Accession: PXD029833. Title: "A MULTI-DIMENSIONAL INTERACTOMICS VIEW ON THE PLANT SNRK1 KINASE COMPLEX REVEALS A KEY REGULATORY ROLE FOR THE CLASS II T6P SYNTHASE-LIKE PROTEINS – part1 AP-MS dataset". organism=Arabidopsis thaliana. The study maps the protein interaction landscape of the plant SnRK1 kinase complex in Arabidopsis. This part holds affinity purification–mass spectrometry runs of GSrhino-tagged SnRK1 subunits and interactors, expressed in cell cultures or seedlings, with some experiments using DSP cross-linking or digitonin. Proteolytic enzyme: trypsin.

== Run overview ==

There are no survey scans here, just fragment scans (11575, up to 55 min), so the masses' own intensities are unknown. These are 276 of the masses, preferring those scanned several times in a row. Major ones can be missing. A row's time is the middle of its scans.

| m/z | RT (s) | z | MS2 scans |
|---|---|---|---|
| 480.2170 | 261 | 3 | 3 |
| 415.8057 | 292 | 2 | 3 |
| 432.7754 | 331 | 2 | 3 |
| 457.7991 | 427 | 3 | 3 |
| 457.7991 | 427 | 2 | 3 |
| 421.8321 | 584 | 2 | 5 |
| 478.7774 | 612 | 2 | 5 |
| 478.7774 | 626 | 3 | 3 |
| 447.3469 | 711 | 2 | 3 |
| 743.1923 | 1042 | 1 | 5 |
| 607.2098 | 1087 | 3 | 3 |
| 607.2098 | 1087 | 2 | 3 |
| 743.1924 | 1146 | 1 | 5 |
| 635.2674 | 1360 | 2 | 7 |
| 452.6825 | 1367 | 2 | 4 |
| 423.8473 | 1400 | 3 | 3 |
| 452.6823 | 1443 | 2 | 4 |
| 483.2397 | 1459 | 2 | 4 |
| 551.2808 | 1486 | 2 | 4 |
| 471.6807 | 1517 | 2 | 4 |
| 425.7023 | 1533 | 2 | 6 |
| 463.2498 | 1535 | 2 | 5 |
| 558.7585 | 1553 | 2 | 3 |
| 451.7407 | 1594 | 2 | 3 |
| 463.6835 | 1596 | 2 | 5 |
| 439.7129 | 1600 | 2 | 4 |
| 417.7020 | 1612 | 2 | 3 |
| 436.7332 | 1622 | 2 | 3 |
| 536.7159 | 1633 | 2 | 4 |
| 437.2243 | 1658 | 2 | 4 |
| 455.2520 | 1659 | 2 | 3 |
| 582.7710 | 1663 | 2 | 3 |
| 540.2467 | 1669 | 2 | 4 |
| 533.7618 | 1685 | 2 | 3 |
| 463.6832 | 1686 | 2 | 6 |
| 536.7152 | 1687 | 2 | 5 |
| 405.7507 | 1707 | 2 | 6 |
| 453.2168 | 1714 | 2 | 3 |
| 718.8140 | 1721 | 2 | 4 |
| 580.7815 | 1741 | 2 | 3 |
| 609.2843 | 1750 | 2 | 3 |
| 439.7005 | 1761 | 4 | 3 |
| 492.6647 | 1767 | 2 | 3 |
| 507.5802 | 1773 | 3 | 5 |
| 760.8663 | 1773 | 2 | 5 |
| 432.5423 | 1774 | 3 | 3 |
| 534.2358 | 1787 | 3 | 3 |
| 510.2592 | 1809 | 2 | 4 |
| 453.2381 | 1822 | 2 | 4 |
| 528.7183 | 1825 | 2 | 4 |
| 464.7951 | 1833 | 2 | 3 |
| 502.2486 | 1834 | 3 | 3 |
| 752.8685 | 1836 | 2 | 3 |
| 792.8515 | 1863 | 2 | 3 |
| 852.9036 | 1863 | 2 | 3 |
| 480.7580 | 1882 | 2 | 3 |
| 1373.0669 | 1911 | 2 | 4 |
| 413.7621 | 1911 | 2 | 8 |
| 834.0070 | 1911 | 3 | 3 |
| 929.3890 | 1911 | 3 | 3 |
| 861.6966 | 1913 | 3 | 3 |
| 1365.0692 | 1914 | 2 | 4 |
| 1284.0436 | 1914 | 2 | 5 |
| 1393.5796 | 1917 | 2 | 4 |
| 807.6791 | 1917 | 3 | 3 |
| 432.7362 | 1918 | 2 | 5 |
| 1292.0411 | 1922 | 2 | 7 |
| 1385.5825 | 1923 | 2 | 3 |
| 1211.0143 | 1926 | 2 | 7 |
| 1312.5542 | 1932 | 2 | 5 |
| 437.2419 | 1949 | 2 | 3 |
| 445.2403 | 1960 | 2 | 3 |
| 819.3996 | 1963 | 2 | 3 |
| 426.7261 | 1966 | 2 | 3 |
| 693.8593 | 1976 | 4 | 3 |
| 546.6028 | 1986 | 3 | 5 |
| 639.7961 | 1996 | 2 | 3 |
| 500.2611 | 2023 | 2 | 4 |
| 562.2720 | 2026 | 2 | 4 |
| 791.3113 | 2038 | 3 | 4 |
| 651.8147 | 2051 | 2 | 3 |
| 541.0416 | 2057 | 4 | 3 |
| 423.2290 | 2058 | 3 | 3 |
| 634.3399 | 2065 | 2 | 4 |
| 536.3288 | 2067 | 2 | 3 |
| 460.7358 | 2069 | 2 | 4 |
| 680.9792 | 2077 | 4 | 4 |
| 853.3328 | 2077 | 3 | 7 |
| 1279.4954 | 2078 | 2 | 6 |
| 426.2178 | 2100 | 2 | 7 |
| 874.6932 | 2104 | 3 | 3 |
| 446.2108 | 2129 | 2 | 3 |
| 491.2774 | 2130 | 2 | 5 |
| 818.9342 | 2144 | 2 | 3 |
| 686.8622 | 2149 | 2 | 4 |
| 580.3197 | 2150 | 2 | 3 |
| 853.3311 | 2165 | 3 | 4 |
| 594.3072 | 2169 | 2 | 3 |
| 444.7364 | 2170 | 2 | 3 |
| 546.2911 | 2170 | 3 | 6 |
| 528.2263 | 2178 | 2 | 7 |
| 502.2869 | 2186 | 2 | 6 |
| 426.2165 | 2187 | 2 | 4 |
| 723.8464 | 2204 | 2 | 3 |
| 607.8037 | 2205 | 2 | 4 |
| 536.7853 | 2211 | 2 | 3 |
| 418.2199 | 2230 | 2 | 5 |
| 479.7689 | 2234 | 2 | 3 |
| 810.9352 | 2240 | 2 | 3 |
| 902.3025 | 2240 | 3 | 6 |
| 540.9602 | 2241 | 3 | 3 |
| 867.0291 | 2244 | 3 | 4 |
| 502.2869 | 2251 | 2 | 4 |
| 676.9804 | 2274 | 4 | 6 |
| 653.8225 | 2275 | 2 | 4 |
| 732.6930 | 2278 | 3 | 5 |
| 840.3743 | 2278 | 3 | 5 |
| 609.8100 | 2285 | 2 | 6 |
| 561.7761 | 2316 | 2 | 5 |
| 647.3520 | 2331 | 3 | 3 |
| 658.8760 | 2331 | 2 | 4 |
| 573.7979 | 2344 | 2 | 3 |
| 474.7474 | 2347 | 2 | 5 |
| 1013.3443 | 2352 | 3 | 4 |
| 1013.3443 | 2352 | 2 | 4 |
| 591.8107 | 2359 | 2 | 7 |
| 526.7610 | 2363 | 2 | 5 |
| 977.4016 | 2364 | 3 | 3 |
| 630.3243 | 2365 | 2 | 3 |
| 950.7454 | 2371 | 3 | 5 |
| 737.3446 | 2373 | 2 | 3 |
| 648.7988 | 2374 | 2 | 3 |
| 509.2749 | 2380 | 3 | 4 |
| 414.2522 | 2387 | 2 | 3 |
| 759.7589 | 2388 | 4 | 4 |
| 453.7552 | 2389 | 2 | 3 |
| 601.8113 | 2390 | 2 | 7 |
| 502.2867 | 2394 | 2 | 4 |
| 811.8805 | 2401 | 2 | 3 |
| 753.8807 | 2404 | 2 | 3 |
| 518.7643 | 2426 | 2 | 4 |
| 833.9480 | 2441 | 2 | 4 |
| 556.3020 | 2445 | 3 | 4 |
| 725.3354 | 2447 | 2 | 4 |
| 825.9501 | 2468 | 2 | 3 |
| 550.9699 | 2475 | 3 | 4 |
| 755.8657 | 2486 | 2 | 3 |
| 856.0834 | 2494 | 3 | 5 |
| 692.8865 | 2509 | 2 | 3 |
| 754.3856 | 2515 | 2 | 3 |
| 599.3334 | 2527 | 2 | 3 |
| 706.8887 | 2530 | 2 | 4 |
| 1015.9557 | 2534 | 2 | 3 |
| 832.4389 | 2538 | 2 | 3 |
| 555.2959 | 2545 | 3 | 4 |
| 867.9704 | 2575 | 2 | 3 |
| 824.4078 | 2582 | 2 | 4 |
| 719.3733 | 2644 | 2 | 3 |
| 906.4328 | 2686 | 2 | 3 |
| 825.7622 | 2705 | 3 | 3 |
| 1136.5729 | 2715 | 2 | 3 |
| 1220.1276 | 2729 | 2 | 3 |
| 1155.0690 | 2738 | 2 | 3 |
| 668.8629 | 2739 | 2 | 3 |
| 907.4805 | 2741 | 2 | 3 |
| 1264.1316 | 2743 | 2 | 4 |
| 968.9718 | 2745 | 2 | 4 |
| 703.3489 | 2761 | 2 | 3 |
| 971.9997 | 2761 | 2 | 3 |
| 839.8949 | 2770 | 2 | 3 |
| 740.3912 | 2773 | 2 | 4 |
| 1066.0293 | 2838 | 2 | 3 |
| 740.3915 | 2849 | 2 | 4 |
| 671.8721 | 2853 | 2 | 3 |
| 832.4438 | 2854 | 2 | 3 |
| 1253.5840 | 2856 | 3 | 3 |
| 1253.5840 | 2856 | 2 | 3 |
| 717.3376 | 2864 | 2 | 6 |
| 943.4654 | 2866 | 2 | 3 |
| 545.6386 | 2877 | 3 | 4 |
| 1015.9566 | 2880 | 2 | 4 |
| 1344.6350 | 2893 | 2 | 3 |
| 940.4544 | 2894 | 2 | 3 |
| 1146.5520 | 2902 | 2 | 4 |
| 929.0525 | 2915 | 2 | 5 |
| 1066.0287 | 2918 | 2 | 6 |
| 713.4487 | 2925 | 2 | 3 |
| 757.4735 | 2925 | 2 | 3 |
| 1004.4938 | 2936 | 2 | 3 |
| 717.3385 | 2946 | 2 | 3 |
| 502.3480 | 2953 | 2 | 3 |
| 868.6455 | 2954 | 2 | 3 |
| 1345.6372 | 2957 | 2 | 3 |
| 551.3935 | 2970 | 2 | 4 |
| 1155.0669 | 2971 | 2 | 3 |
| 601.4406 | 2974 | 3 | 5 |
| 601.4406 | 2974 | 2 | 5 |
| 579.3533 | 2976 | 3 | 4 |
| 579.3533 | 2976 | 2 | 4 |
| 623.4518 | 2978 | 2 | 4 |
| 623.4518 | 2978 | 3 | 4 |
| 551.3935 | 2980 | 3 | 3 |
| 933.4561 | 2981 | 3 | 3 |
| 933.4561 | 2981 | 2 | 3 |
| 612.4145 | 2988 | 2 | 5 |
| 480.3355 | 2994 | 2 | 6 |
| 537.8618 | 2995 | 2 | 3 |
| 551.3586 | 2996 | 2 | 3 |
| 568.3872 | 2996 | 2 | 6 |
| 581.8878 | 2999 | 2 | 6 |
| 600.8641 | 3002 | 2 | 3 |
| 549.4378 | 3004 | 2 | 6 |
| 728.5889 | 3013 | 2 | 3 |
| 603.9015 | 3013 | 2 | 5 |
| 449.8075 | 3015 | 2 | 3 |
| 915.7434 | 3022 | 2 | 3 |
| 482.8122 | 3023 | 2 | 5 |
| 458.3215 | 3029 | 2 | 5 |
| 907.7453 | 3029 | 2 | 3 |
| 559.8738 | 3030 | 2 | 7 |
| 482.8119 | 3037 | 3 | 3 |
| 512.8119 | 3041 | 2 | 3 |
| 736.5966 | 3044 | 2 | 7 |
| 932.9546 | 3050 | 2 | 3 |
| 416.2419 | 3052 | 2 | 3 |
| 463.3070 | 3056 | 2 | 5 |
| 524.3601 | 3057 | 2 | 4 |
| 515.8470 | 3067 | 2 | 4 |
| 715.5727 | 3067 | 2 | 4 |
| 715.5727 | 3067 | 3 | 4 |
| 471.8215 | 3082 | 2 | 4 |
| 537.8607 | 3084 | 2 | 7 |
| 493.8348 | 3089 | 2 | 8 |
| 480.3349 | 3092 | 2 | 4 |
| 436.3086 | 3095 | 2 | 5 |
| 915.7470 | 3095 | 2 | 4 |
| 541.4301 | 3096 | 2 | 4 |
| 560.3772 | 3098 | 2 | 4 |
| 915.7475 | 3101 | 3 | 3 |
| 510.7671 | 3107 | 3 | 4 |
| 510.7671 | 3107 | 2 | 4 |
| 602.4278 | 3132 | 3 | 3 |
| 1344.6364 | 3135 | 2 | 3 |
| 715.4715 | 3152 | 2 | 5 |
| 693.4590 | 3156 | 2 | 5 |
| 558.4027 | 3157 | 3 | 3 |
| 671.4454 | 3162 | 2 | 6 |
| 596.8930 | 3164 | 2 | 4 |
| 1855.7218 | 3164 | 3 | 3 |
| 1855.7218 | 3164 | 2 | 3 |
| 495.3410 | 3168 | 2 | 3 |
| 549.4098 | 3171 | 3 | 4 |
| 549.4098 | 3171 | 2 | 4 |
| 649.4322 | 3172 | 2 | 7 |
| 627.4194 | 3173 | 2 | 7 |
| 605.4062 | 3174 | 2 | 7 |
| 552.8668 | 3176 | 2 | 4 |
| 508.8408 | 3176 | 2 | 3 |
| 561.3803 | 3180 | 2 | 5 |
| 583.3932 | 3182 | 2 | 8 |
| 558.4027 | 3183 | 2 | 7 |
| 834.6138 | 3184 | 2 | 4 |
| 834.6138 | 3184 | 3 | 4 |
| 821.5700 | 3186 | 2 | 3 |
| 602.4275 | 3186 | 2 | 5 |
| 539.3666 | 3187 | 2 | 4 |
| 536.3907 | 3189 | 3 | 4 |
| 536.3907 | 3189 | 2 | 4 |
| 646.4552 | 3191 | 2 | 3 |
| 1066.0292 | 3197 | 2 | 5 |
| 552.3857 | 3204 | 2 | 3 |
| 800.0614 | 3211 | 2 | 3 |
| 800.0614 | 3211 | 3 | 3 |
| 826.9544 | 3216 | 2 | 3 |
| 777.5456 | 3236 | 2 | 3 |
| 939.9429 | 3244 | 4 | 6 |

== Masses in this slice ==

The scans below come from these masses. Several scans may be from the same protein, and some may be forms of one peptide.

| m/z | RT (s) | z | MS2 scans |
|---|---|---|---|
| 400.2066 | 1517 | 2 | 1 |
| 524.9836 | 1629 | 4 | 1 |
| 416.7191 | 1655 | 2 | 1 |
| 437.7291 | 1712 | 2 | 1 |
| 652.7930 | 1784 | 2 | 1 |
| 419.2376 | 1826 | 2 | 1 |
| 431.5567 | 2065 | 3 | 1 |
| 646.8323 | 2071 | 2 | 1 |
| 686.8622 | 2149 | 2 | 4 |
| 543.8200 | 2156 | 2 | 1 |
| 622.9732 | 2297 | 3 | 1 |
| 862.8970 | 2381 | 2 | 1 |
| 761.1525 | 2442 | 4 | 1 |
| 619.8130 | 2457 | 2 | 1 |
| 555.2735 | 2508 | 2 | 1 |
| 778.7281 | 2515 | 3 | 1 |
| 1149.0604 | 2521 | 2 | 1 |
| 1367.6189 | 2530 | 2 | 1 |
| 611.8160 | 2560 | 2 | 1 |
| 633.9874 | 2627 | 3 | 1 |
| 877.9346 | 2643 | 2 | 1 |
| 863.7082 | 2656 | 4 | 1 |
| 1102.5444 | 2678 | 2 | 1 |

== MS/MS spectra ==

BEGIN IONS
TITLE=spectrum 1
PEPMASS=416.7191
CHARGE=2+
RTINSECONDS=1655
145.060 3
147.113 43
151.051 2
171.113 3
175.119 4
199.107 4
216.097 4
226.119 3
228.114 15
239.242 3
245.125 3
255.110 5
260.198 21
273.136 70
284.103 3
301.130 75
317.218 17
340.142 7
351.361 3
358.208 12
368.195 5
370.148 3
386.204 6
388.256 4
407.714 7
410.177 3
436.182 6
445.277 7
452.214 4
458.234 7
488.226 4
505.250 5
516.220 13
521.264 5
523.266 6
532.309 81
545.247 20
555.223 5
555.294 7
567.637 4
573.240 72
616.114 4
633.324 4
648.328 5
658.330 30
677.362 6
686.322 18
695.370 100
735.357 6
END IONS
ID: HYSGAGLK (confidence 99%)
From: Pentatricopeptide repeat-containing protein At1g80270, mitochondrial (At1g80270, Q9C977)
Assignments:
145.060 int(SG)
147.113 y1
171.113 int(GL)
216.097 int(SGA)
260.198 y2
273.136 a2
301.130 b2
317.218 y3
370.148 b3-H2O
388.256 y4
407.714 parent-H2O²⁺
445.277 y5
488.226 a5
516.220 b5
532.309 y6
545.247 a6
573.240 b6
658.330 a7
677.362 y7-H2O
686.322 b7
695.370 y7

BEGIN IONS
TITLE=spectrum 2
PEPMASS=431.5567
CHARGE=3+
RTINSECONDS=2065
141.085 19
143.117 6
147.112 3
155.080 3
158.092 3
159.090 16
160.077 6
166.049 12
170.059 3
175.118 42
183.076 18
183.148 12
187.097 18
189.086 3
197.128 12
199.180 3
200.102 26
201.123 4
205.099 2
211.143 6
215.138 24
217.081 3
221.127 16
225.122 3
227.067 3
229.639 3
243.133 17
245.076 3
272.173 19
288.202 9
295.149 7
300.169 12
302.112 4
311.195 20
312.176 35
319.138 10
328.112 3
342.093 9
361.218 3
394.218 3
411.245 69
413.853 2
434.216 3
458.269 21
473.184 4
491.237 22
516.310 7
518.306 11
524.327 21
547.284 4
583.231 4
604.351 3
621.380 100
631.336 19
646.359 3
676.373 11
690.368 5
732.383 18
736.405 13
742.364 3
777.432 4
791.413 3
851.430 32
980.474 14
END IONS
ID: AQLEDDPIVHR (confidence 99%)
From: 26S proteasome non-ATPase regulatory subunit 11 homolog (RPN6, Q9LP45)
Assignments:
158.092 y1-NH3
175.118 y1
183.076 b2-NH3
183.148 int(PI-CO)
200.102 b2
211.143 int(PI)
215.138 int(LE-CO)
217.081 int(ED-CO)
225.122 int(LE-H2O)
227.067 int(ED-H2O)
243.133 int(LE)
245.076 int(ED)
295.149 y2-NH3
311.195 y5²⁺
312.176 y2
328.112 int(DDP)
394.218 y3-NH3
411.245 y3
473.184 int(LEDD)
524.327 y4
547.284 y9²⁺
604.351 y5-NH3
621.380 y5
736.405 y6
851.430 y7
980.474 y8

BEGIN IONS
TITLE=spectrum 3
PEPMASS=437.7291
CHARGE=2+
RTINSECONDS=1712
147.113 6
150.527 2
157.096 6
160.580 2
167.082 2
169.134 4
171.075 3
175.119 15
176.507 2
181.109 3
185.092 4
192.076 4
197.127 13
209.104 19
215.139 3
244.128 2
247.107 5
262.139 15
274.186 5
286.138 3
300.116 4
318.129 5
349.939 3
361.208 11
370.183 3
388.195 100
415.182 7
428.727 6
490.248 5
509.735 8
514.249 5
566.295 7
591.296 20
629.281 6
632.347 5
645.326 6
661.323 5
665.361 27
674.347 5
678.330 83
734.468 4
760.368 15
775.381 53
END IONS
ID: VPSTEVDK (confidence 99%)
From: At2g32600/T26B15.16 (At2g32600, O80897)
Assignments:
147.113 y1
157.096 int(PS-CO)
167.082 int(PS-H2O)
169.134 a2
185.092 int(PS)
197.127 b2
244.128 y2-H2O
262.139 y2
286.138 int(PST)
300.116 int(STE-H2O)
318.129 int(STE)
361.208 y3
388.195 y7²⁺
415.182 int(PSTE)
428.727 parent-H2O²⁺
490.248 y4
514.249 b5
591.296 y5
678.330 y6
775.381 y7

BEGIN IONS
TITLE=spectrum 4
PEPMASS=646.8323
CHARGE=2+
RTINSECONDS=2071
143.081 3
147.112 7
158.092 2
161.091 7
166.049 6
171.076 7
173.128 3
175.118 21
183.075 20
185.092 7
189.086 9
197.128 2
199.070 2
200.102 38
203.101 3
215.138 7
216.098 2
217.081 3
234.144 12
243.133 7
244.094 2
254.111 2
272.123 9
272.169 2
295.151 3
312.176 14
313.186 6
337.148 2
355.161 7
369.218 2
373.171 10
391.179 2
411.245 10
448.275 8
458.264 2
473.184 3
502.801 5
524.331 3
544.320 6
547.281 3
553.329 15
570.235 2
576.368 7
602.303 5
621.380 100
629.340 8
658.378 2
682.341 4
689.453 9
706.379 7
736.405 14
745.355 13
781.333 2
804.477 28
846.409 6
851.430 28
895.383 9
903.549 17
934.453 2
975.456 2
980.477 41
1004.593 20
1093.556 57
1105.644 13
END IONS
The same neutral mass as scan 2, in a different charge state and at about the same time. Recurring here: scan 2's y2, y3, y4, y5, y6, y7, y8 and y9²⁺.
ID: AQLEDDPIVHR (confidence 99%)
From: 26S proteasome non-ATPase regulatory subunit 11 homolog (RPN6, Q9LP45)
Assignments:
158.092 y1-NH3
175.118 y1
183.075 b2-NH3
200.102 b2
215.138 int(LE-CO)
243.133 int(LE)
295.151 y2-NH3
312.176 y2
313.186 b3
411.245 y3
473.184 int(LEDD)
524.331 y4
547.281 y9²⁺
602.303 y10-H2O²⁺
621.380 y5
736.405 y6
851.430 y7
980.477 y8
1093.556 y9

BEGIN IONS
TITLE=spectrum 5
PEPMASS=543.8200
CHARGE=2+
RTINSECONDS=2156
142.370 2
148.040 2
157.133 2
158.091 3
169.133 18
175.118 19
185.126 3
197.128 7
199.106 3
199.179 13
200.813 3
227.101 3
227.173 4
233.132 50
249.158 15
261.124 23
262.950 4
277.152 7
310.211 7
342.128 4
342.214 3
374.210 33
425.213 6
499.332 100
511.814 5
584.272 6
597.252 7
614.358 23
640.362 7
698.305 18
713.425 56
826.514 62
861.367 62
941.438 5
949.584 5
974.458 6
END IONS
ID: M(ox)LIVDPVKR (confidence 99%)
From: SNF1-related protein kinase catalytic subunit alpha KIN11 (KIN11, P92958)
Assignments:
158.091 y1-NH3
175.118 y1
197.128 b2-CH4SO
199.179 int(LI-CO)
227.173 int(LI)
233.132 a2
261.124 b2
310.211 b3-CH4SO
374.210 b3
499.332 y4
511.814 parent-CH4SO²⁺
614.358 y5
713.425 y6
826.514 y7

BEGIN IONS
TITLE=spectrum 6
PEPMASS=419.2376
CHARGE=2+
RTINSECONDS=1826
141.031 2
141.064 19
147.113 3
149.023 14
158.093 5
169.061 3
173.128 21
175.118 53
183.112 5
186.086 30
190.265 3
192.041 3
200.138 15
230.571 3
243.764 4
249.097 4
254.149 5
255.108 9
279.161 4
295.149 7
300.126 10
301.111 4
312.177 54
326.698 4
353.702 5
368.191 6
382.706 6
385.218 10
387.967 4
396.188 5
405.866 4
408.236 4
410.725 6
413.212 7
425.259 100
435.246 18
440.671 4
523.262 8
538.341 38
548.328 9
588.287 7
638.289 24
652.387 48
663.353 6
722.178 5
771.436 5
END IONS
ID: NANLIHR (confidence 98%)
From: SCY1-like protein 2 B (SCYL2B, Q9C9H8)
Assignments:
158.093 a2
169.061 b2-NH3
175.118 y1
186.086 b2
295.149 y2-NH3
300.126 b3
312.177 y2
326.698 y5²⁺
353.702 y6-NH3²⁺
385.218 a4
396.188 b4-NH3
408.236 y3-NH3
410.725 parent-NH3²⁺
413.212 b4
425.259 y3
538.341 y4
652.387 y5
663.353 b6

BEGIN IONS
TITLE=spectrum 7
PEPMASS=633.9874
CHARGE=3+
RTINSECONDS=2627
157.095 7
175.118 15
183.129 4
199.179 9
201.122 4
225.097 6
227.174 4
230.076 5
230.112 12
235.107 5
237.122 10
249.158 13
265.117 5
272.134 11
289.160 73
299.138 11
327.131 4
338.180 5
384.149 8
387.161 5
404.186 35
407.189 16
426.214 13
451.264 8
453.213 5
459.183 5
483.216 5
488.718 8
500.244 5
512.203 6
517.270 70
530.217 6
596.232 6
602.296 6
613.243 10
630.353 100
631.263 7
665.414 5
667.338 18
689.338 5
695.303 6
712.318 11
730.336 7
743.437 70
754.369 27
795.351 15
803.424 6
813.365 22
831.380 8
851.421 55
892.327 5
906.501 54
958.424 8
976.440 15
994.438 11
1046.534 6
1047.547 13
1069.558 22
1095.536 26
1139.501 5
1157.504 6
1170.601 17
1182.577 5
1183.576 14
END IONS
ID: TQNDATVTYYLLLDNR (confidence 99%)
From: SNF1-related protein kinase catalytic subunit alpha KIN11 (KIN11, P92958)
Assignments:
175.118 y1
199.179 int(LL-CO)
201.122 int(TV)
227.174 int(LL)
230.076 int(ND)
230.112 b2
237.122 int(TY-CO)
265.117 int(TY)
272.134 y2-NH3
289.160 y2
327.131 b3-NH3
387.161 y3-NH3
404.186 y3
459.183 b4
500.244 y4-NH3
512.203 b5-H2O
517.270 y4
530.217 b5
630.353 y5
631.263 b6
712.318 b7-H2O
730.336 b7
743.437 y6
813.365 b8-H2O
831.380 b8
906.501 y7
994.438 b9
1069.558 y8
1139.501 b10-H2O
1157.504 b10
1170.601 y9

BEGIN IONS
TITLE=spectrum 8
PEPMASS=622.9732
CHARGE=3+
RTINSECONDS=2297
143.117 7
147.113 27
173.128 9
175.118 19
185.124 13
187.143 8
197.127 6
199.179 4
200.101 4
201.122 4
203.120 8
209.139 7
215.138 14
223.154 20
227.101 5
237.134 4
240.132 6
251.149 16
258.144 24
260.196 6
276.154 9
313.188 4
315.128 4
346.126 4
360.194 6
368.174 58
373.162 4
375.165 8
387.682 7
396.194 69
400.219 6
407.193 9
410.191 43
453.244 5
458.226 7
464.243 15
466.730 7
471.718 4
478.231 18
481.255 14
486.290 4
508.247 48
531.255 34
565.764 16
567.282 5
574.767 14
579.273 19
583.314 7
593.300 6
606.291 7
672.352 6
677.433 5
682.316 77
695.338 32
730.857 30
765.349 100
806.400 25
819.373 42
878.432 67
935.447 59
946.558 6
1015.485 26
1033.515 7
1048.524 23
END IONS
ID: K(me)FYNDHLESLQAMEK (confidence 90%)
From: Protein FLX-like 2 (FLXL2, Q84TD8)
Assignments:
147.113 y1
173.128 int(SL-CO)
200.101 int(QA)
201.122 int(SL)
223.154 int(HL-CO)
251.149 int(HL)
258.144 y2-H2O
276.154 y2
313.188 int(LQA)
360.194 y6²⁺
400.219 int(SLQA)
407.193 y3
410.191 b6²⁺
453.244 b3
458.226 b7-NH3²⁺
466.730 b7²⁺
478.231 y4
531.255 b8²⁺
565.764 b9-H2O²⁺
567.282 b4
574.767 b9²⁺
593.300 y10²⁺
606.291 y5
682.316 b5
695.338 b11²⁺
730.857 b12²⁺
806.400 y7
819.373 b6
935.447 y8
1048.524 y9

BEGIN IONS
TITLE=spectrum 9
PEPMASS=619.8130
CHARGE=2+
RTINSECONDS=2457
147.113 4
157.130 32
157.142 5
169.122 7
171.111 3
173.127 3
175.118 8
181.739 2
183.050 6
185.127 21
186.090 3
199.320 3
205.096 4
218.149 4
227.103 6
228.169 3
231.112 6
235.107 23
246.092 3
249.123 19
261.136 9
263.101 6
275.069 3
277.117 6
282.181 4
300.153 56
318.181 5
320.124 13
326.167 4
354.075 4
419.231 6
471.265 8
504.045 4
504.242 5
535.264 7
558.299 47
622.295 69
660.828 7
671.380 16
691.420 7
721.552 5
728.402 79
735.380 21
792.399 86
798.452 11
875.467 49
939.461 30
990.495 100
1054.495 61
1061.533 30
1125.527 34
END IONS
ID: IADFGLSNVM(ox)R (confidence 99%)
From: SNF1-related protein kinase catalytic subunit alpha KIN11 (KIN11, P92958)
Assignments:
157.130 a2
171.111 int(GL)
175.118 y1
185.127 b2
205.096 int(FG)
235.107 int(DF-CO)
263.101 int(DF)
300.153 b3
318.181 int(FGL)
320.124 int(DFG)
471.265 y4-CH4SO
504.242 b5
535.264 y4
558.299 y5-CH4SO
622.295 y5
671.380 y6-CH4SO
728.402 y7-CH4SO
735.380 y6
792.399 y7
875.467 y8-CH4SO
939.461 y8
990.495 y9-CH4SO
1054.495 y9
1061.533 y10-CH4SO
1125.527 y10

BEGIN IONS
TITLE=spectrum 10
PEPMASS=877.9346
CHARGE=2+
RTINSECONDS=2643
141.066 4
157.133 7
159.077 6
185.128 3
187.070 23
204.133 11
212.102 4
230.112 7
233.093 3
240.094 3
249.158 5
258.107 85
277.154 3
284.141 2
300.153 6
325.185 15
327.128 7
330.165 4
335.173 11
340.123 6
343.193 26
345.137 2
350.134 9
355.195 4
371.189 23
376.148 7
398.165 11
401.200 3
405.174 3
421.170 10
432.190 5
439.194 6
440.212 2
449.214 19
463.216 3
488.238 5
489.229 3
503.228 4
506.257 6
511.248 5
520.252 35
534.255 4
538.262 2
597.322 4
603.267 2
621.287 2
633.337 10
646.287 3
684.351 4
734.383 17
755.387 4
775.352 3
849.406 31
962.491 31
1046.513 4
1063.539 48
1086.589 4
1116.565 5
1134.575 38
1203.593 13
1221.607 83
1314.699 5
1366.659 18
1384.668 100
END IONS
ID: ADAIYSATLDTIANMGK (confidence 99%)
From: a variant or close relative of 26S proteasome non-ATPase regulatory subunit 11 homolog (RPN6, Q9LP45)
Assignments:
157.133 int(AI-CO)
159.077 a2
185.128 int(AI)
187.070 b2
204.133 y2
230.112 a3
240.094 b3-H2O
249.158 int(IY-CO)
258.107 b3
277.154 int(IY)
300.153 int(DAI)
330.165 int(TLD)
335.173 y3
343.193 a4
371.189 b4
401.200 int(ATLD)
432.190 y4-NH3
449.214 y4
463.216 int(DAIY)
503.228 y5-NH3
506.257 a5
520.252 y5
534.255 b5
621.287 b6
633.337 y6
734.383 y7
775.352 b8-H2O
849.406 y8
962.491 y9
1046.513 y10-NH3
1063.539 y10
1116.565 y11-H2O
1134.575 y11
1203.593 y12-H2O
1221.607 y12
1366.659 y13-H2O
1384.668 y13

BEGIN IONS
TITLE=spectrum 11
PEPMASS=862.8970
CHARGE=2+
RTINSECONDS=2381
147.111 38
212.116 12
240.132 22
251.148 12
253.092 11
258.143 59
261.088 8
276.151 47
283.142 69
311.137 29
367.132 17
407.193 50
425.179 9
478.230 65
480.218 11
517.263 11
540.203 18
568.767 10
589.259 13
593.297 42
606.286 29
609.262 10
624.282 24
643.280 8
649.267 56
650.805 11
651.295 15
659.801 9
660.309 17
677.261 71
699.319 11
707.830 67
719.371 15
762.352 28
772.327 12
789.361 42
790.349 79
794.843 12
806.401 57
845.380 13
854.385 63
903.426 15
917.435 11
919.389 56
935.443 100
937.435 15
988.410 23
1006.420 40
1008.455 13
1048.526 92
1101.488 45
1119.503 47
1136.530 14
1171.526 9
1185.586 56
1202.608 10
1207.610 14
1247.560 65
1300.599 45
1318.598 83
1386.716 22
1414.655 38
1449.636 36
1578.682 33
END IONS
Against scan 8, the neutral mass is about 142.12 Da lighter. Recurring here: scan 8's y2, y3, y4, y5, y7, y8, y9 and y10²⁺. Shifted by that mass, divided by the ion's charge: that scan's b5 to 540.203 (b4 here), b6 to 677.261 (b5 here), b11²⁺ to 624.282 (b10²⁺ here), b12²⁺ to 659.801 (b11²⁺ here).
ID: FYNDHLESLQAMEK (confidence 99%)
From: Protein FLX-like 2 (FLXL2, Q84TD8)
Assignments:
147.111 y1
251.148 int(HL)
253.092 int(DH)
258.143 y2-H2O
261.088 int(ME)
276.151 y2
283.142 a2
311.137 b2
367.132 int(NDH)
407.193 y3
425.179 b3
478.230 y4
480.218 int(NDHL)
540.203 b4
589.259 y5-NH3
593.297 y10²⁺
606.286 y5
624.282 b10²⁺
649.267 a5
650.805 y11²⁺
651.295 b11-NH3²⁺
659.801 b11²⁺
677.261 b5
699.319 y12-NH3²⁺
707.830 y12²⁺
719.371 y6
762.352 a6
789.361 y13²⁺
790.349 b6
806.401 y7
854.385 parent-NH3²⁺
917.435 y8-H2O
919.389 b7
935.443 y8
988.410 b8-H2O
1006.420 b8
1048.526 y9
1101.488 b9-H2O
1119.503 b9
1185.586 y10
1247.560 b10
1300.599 y11
1318.598 b11
1414.655 y12
1449.636 b12
1578.682 b13

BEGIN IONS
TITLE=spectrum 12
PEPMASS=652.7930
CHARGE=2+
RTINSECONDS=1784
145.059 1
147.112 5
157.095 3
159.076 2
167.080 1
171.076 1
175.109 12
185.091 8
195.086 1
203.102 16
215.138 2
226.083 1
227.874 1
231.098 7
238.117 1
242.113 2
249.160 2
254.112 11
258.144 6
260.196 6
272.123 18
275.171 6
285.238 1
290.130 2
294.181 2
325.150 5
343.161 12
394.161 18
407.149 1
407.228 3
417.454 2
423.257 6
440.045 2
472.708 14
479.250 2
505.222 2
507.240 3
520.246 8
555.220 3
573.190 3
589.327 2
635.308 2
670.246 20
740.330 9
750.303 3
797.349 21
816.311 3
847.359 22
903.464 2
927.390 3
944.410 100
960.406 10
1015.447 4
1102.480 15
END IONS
ID: TTSAPPNMDDQK (confidence 99%)
From: Eukaryotic translation initiation factor 4G (EIF4G, Q76E23)
Assignments:
147.112 y1
159.076 int(SA)
175.109 a2
185.091 b2-H2O
203.102 b2
258.144 y2-NH3
272.123 b3-H2O
275.171 y2
290.130 b3
343.161 b4-H2O
472.708 y8²⁺
505.222 y4
555.220 int(PPNMD)
573.190 int(PNMDD)
670.246 int(PPNMDD)
750.303 y6
847.359 y7
927.390 y8-NH3
944.410 y8
1015.447 y9
1102.480 y10
Probable second peptide in the scan: SGGGSYGGYGGSSGR/2 at m/z 653.28, with b2 145.059, y6 520.246, y8 740.330, y9 797.349, y10 960.406

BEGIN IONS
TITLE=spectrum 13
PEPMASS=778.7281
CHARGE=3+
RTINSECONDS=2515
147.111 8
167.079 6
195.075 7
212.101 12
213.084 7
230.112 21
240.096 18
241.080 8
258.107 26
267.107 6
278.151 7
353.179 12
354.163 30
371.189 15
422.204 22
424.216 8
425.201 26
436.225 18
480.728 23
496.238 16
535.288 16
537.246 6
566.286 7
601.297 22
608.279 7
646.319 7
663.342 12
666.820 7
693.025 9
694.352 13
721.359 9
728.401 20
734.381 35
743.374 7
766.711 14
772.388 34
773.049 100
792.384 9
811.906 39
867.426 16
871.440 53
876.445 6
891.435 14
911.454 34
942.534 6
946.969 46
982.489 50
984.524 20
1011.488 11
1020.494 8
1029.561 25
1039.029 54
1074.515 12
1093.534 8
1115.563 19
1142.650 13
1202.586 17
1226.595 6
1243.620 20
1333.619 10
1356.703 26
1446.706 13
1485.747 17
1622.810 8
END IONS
ID: QELAAAQHEIQMLHAQIGSMK (confidence 99%)
From: Protein FLX-like 2 (FLXL2, Q84TD8)
Assignments:
147.111 y1
230.112 a2
240.096 b2-H2O
241.080 b2-NH3
258.107 b2
267.107 int(HE)
278.151 y2
353.179 b3-H2O
354.163 b3-NH3
371.189 b3
422.204 y4
424.216 b4-H2O
425.201 b4-NH3
436.225 y8²⁺
480.728 b9-H2O²⁺
496.238 b5-NH3
535.288 y5
566.286 b6-H2O
601.297 b11-H2O²⁺
646.319 y6-NH3
663.342 y6
666.820 b12-H2O²⁺
693.025 y19³⁺
694.352 b7-H2O
734.381 y7
743.374 y13²⁺
773.049 parent-NH3³⁺
792.384 b14-NH3²⁺
811.906 y14²⁺
867.426 y15-NH3²⁺
871.440 y8
891.435 b16-H2O²⁺
911.454 y16²⁺
946.969 y17²⁺
982.489 y18²⁺
984.524 y9
1020.494 b19-NH3²⁺
1039.029 y19²⁺
1074.515 b10-NH3
1115.563 y10
1226.595 y11-NH3
1243.620 y11
1333.619 b12-NH3
1356.703 y12
1446.706 b13-NH3
1485.747 y13
1622.810 y14

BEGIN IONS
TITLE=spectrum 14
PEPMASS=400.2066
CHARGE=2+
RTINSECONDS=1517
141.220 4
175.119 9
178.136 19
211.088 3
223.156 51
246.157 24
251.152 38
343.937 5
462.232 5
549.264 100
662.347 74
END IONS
ID: HLSSEAR (confidence 99%)
From: SNF1-related protein kinase catalytic subunit alpha KIN11 (KIN11, P92958)
Assignments:
175.119 y1
223.156 a2
246.157 y2
251.152 b2
462.232 y4
549.264 y5
662.347 y6

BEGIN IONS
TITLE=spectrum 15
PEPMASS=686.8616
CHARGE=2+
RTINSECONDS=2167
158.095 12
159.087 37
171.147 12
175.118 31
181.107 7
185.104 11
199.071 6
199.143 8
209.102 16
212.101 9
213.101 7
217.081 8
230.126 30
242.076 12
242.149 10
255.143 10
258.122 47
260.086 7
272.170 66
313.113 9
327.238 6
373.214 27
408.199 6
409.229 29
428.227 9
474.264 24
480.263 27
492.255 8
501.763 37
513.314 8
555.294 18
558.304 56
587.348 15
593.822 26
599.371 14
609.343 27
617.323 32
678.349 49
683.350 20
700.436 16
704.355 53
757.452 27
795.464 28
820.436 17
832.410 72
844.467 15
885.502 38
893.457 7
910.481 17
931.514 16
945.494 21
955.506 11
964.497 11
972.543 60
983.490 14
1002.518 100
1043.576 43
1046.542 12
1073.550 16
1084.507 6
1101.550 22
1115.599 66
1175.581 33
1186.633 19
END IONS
ID: WALGLQSHAHPR (confidence 99%)
From: SNF1-related protein kinase catalytic subunit alpha KIN11 (KIN11, P92958)
Assignments:
175.118 y1
181.107 int(HA-CO)
209.102 int(HA)
230.126 a2
242.149 int(LQ)
255.143 y2-NH3
258.122 b2
272.170 y2
408.199 y7-NH3²⁺
409.229 y3
428.227 b4
480.263 y4
501.763 y9²⁺
558.304 y10²⁺
593.822 y11²⁺
617.323 y5
678.349 parent-NH3²⁺
704.355 y6
832.410 y7
893.457 b8
945.494 y8
964.497 b9
1002.518 y9
1073.550 a10
1101.550 b10
1115.599 y10
1186.633 y11
Probable second peptide in the scan: GNSAASGQLLTPTR/2 at m/z 686.86, with y3 373.214, y4 474.264, y5 587.348, y9 972.543, y10 1043.576

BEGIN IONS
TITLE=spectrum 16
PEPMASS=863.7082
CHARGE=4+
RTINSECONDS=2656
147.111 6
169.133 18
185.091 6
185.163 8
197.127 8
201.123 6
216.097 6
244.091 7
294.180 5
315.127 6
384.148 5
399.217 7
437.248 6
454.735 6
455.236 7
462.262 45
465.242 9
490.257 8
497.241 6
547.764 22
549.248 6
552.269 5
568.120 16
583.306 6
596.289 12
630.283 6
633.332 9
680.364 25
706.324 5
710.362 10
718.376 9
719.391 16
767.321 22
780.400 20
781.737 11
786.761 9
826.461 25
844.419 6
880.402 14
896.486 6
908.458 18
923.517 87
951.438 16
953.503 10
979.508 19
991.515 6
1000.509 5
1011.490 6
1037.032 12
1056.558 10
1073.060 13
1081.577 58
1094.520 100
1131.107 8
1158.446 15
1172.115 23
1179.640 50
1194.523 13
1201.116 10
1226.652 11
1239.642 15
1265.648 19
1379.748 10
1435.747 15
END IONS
ID: VLDHPAFQADPVGSIFQHLLSQQPPVEEKPK (confidence 90%)
From: hypothetical protein (At2g01640, A0A178VZL7)
Assignments:
147.111 y1
169.133 int(PV-CO)
185.163 a2
197.127 int(PV)
201.123 int(SI)
216.097 int(SQ)
294.180 int(PPV)
315.127 int(QAD)
437.248 a4
454.735 b8²⁺
462.262 y8²⁺
465.242 b4
490.257 b9²⁺
547.764 b10²⁺
583.306 int(PVEEK)
596.289 b11²⁺
630.283 int(PAFQAD)
633.332 b6
780.400 b7
786.761 y21³⁺
826.461 y7
908.458 b8
923.517 y8
979.508 b9
1037.032 b19²⁺
1073.060 y19-NH3²⁺
1081.577 y19²⁺
1094.520 b10
1131.107 y20²⁺
1179.640 y10
1201.116 b22²⁺
1379.748 y12

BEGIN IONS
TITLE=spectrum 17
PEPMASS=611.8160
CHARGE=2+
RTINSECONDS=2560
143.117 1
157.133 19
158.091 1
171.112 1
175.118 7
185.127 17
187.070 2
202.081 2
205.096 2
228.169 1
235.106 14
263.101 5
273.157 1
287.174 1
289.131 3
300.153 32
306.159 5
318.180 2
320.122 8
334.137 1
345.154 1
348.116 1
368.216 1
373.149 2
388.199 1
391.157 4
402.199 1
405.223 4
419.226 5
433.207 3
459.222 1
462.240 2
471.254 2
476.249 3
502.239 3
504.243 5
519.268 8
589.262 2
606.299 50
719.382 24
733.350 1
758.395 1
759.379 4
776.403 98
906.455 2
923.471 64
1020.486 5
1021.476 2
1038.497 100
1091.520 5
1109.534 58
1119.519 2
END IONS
Against scan 9, this peptide measures about 15.99 Da lighter. Recurring here: scan 9's b2, b3, b5 and y1. Shifted by that mass: that scan's y4 to 519.268, y5 to 606.299, y6 to 719.382, y7 to 776.403, y8 to 923.471.
ID: IADFGLSNVMR (confidence 99%)
From: SNF1-related protein kinase catalytic subunit alpha KIN11 (KIN11, P92958)
Assignments:
143.117 int(GL-CO)
157.133 a2
158.091 y1-NH3
171.112 int(GL)
175.118 y1
185.127 b2
187.070 int(AD)
202.081 int(SN)
205.096 int(FG)
235.106 int(DF-CO)
263.101 int(DF)
289.131 y2-NH3
300.153 b3
306.159 y2
318.180 int(FGL)
320.122 int(DFG)
334.137 int(ADF)
345.154 int(NVM)
388.199 y3-NH3
391.157 int(ADFG)
405.223 y3
433.207 int(DFGL)
462.240 y8²⁺
476.249 a5
502.239 y4-NH3
504.243 b5
519.268 y4
606.299 y5
719.382 y6
758.395 y7-H2O
759.379 y7-NH3
776.403 y7
923.471 y8
1020.486 y9-H2O
1021.476 y9-NH3
1038.497 y9
1091.520 y10-H2O
1109.534 y10

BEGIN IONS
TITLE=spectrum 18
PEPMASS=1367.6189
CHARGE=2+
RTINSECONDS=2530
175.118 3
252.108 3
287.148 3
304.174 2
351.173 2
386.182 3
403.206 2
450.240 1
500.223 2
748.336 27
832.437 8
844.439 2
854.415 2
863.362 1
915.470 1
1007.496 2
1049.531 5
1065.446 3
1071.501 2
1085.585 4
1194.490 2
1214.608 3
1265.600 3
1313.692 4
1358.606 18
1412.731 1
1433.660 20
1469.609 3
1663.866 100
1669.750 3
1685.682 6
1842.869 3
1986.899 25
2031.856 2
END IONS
ID: FRVPSGYLESEFQETTDSGSNPMR (confidence 90%)
From: SNF1-related protein kinase catalytic subunit alpha KIN11 (KIN11, P92958)
Assignments:
175.118 y1
287.148 b2-NH3
304.174 b2
386.182 y3-NH3
403.206 y3
500.223 y4-NH3
748.336 y7
863.362 y8
1049.531 b9
1065.446 y10
1194.490 y11
1265.600 b11
1358.606 parent-H2O²⁺
1469.609 y13
1669.750 b14
1685.682 y15
1986.899 b17

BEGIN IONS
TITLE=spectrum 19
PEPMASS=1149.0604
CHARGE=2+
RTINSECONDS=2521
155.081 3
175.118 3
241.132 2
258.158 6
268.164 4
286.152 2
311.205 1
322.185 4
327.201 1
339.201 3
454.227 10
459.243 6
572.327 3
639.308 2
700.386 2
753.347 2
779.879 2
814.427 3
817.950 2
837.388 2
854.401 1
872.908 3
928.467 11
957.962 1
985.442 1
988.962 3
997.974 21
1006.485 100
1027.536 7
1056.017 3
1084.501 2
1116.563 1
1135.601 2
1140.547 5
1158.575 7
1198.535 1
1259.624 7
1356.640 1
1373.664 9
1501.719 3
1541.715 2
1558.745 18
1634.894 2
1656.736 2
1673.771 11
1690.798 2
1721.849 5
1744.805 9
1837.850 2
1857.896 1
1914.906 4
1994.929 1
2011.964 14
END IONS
ID: WVPGLADGQNTMVNNQLHFR (confidence 99%)
From: SNF1-related protein kinase catalytic subunit alpha KIN11 (KIN11, P92958)
Assignments:
155.081 int(PG)
175.118 y1
258.158 a2
268.164 int(PGL)
286.152 b2
322.185 y2
339.201 int(PGLA)
454.227 int(PGLAD)
459.243 y3
572.327 y4
700.386 y5
779.879 y13²⁺
814.427 y6
837.388 y14²⁺
872.908 y15²⁺
928.467 y7
957.962 y17²⁺
997.974 y18-NH3²⁺
1006.485 y18²⁺
1027.536 y8
1056.017 y19²⁺
1140.547 parent-NH3²⁺
1158.575 y9
1259.624 y10
1356.640 y11-NH3
1373.664 y11
1501.719 y12
1541.715 y13-NH3
1558.745 y13
1656.736 y14-NH3
1673.771 y14
1744.805 y15
1857.896 y16
1914.906 y17
1994.929 y18-NH3
2011.964 y18

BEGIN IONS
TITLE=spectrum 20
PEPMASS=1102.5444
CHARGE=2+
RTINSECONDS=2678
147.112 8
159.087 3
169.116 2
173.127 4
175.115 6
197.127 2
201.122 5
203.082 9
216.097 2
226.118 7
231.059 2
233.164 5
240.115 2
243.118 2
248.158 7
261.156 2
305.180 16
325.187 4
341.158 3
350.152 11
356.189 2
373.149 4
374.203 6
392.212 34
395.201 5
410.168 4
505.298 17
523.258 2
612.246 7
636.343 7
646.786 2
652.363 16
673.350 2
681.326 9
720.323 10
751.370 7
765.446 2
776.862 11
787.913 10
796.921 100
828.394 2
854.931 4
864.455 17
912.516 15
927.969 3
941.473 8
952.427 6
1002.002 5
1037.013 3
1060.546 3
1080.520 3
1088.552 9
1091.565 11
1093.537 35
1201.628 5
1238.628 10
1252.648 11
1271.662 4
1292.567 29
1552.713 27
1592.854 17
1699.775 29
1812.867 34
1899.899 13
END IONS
ID: MAFFDPSRPQDFLFISGTK (confidence 99%)
From: ATP sulfurylase 1, chloroplastic (APS1, Q9LIK9)
Assignments:
147.112 y1
173.127 int(IS-CO)
201.122 int(IS)
203.082 b2
226.118 int(PQ)
233.164 int(FL-CO)
248.158 y2
261.156 int(FL)
305.180 y3
350.152 b3
374.203 y4-H2O
392.212 y4
410.168 int(FFD)
505.298 y5
612.246 b5
646.786 b11²⁺
652.363 y6
681.326 int(PSRPQD)
720.323 b12²⁺
765.446 y7
776.862 b13²⁺
787.913 y14-H2O²⁺
796.921 y14²⁺
912.516 y8
927.969 y16²⁺
952.427 b8
1037.013 y18²⁺
1093.537 parent-H2O²⁺
1252.648 y11
1292.567 b11
1552.713 b13
1699.775 b14
1812.867 b15
1899.899 b16

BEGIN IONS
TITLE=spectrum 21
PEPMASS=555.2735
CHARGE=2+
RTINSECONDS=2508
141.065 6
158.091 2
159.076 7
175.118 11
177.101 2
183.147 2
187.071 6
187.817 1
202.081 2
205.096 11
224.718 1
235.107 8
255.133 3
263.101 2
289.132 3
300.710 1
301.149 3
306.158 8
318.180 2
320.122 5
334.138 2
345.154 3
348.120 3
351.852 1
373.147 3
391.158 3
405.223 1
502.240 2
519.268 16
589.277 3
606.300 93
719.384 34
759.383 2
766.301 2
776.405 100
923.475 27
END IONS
Against scan 17, this peptide measures about 113.09 Da lighter. The peaks in common include scan 17's y1, y2, y3, y4, y5, y6, y7 and y8. Shifted by that mass: scan 17's b3 to 187.071 (b2 here), b5 to 391.158 (b4 here).
ID: ADFGLSNVMR (confidence 99%)
From: SNF1-related protein kinase catalytic subunit alpha KIN11 (KIN11, P92958)
Assignments:
158.091 y1-NH3
159.076 a2
175.118 y1
177.101 int(FG-CO)
187.071 b2
202.081 int(SN)
205.096 int(FG)
235.107 int(DF-CO)
263.101 int(DF)
289.132 y2-NH3
301.149 int(SNV)
306.158 y2
318.180 int(FGL)
320.122 int(DFG)
334.138 b3
373.147 b4-H2O
391.158 b4
405.223 y3
502.240 y4-NH3
519.268 y4
589.277 y5-NH3
606.300 y5
719.384 y6
759.383 y7-NH3
776.405 y7
923.475 y8

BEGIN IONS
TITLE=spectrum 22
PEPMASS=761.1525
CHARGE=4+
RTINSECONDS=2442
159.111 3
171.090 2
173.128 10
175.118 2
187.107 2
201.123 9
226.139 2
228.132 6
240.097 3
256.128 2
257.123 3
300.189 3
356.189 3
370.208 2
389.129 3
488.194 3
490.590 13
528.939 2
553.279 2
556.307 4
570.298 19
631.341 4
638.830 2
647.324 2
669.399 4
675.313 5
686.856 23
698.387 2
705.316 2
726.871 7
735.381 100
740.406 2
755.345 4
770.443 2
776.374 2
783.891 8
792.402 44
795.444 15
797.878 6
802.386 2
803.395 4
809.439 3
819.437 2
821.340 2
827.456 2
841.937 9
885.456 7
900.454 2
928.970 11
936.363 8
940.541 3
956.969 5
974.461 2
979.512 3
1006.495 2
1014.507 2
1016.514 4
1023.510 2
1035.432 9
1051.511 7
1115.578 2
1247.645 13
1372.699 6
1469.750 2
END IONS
ID: SIVQQLTGLGSTSSVNPPQTNHPKPPNSR (confidence 99%)
From: VQ domain-containing protein (At5g46780, A0A178UU33)
Assignments:
159.111 int(SV-CO)
173.128 a2
175.118 y1
187.107 int(SV)
201.123 b2
228.132 int(VQ)
257.123 int(QQ)
300.189 b3
356.189 int(VQQ)
370.208 int(QQL)
490.590 y13³⁺
553.279 y5-NH3
556.307 b5
570.298 y5
669.399 b6
675.313 int(PPQTNH)
686.856 y12²⁺
698.387 y6
726.871 y13-NH3²⁺
735.381 y13²⁺
770.443 b7
783.891 y14-NH3²⁺
792.402 y14²⁺
795.444 y7
809.439 b8-H2O
827.456 b8
841.937 y15²⁺
885.456 y16²⁺
928.970 y17²⁺
940.541 b9
1014.507 y19-NH3²⁺
1051.511 y20²⁺
1372.699 y12
1469.750 y13

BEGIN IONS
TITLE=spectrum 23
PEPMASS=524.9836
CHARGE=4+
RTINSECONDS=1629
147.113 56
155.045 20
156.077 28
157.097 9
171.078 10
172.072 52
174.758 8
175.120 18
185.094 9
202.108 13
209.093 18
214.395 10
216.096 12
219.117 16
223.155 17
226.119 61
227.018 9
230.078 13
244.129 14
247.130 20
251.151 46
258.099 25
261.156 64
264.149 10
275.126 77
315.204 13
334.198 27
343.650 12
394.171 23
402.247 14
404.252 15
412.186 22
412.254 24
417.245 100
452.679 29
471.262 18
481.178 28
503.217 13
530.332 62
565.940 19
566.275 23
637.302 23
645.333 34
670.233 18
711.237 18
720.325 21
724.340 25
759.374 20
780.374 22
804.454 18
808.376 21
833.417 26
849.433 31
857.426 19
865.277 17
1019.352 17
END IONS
ID: GNDNHN(deam)NDHHHHHLGVNK (confidence 45%); alternatively GNDNHNN(deam)DHHHHHLGVNK (confidence 35%); alternatively GNDN(deam)HNNDHHHHHLGVNK (confidence 20%)
The site of the modification is ambiguous.
From: VQ domain-containing protein (At5g46780, A0A178UU33)
Assignments, assuming the first:
147.113 y1
155.045 b2-NH3
172.072 b2
244.129 y2-NH3
261.156 y2
334.198 y6²⁺
412.186 int(HHH)
417.245 y4
471.262 y8²⁺
481.178 int(NDNH)
530.332 y5
566.275 y14³⁺
780.374 y13²⁺
804.454 y7
865.277 b8-NH3
1019.352 b9

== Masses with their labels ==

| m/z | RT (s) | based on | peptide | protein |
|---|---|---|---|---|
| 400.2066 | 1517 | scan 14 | HLSSEAR | KIN11 |
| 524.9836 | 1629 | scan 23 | GNDNHN(deam)NDHHHHHLGVNK (site uncertain) | VQ domain-containing protein (A0A178UU33) |
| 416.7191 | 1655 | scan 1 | HYSGAGLK | At1g80270 |
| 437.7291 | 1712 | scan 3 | VPSTEVDK | At2g32600/T26B15.16 (O80897) |
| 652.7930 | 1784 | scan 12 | TTSAPPNMDDQK | EIF4G |
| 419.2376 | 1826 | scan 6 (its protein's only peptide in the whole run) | NANLIHR | SCYL2B (rests on one peptide) |
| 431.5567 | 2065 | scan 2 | AQLEDDPIVHR | RPN6 |
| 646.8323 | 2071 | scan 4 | AQLEDDPIVHR | RPN6 |
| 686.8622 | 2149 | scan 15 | WALGLQSHAHPR | KIN11 |
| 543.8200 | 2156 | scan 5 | M(ox)LIVDPVKR | KIN11 |
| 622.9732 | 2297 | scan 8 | K(me)FYNDHLESLQAMEK | FLXL2 |
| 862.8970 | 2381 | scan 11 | FYNDHLESLQAMEK | FLXL2 |
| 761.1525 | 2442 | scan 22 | SIVQQLTGLGSTSSVNPPQTNHPKPPNSR | VQ domain-containing protein (A0A178UU33) |
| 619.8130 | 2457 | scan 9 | IADFGLSNVM(ox)R | KIN11 |
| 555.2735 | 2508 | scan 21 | ADFGLSNVMR | KIN11 |
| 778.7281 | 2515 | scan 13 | QELAAAQHEIQMLHAQIGSMK | FLXL2 |
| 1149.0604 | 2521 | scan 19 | WVPGLADGQNTMVNNQLHFR | KIN11 |
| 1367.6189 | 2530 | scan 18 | FRVPSGYLESEFQETTDSGSNPMR | KIN11 |
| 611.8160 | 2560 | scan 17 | IADFGLSNVMR | KIN11 |
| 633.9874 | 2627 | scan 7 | TQNDATVTYYLLLDNR | KIN11 |
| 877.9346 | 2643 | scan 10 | ADAIYSATLDTIANMGK | a variant or close relative of RPN6 |
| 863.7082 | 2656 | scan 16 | VLDHPAFQADPVGSIFQHLLSQQPPVEEKPK | hypothetical protein (A0A178VZL7) |
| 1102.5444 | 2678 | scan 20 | MAFFDPSRPQDFLFISGTK | APS1 |

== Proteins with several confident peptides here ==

- Scans 2, 4 and 10: 2 peptides of 26S proteasome non-ATPase regulatory subunit 11 homolog (RPN6, Q9LP45) or of its close relatives.
- Scans 5, 7, 9, 14, 15, 17, 18, 19 and 21: 8 peptides of SNF1-related protein kinase catalytic subunit alpha KIN11 (KIN11, P92958). These scans cover residues 159-169, 240-246, 252-260, 320-359, 393-404 and 433-452 of its 512 residues.
- Scans 8, 11 and 13: 3 peptides of Protein FLX-like 2 (FLXL2, Q84TD8). These scans cover residues 88-108 and 203-217 of its 359 residues.
- Scans 22 and 23: 2 peptides of VQ domain-containing protein (At5g46780, A0A178UU33). These scans cover residues 8-25 and 58-86 of its 237 residues.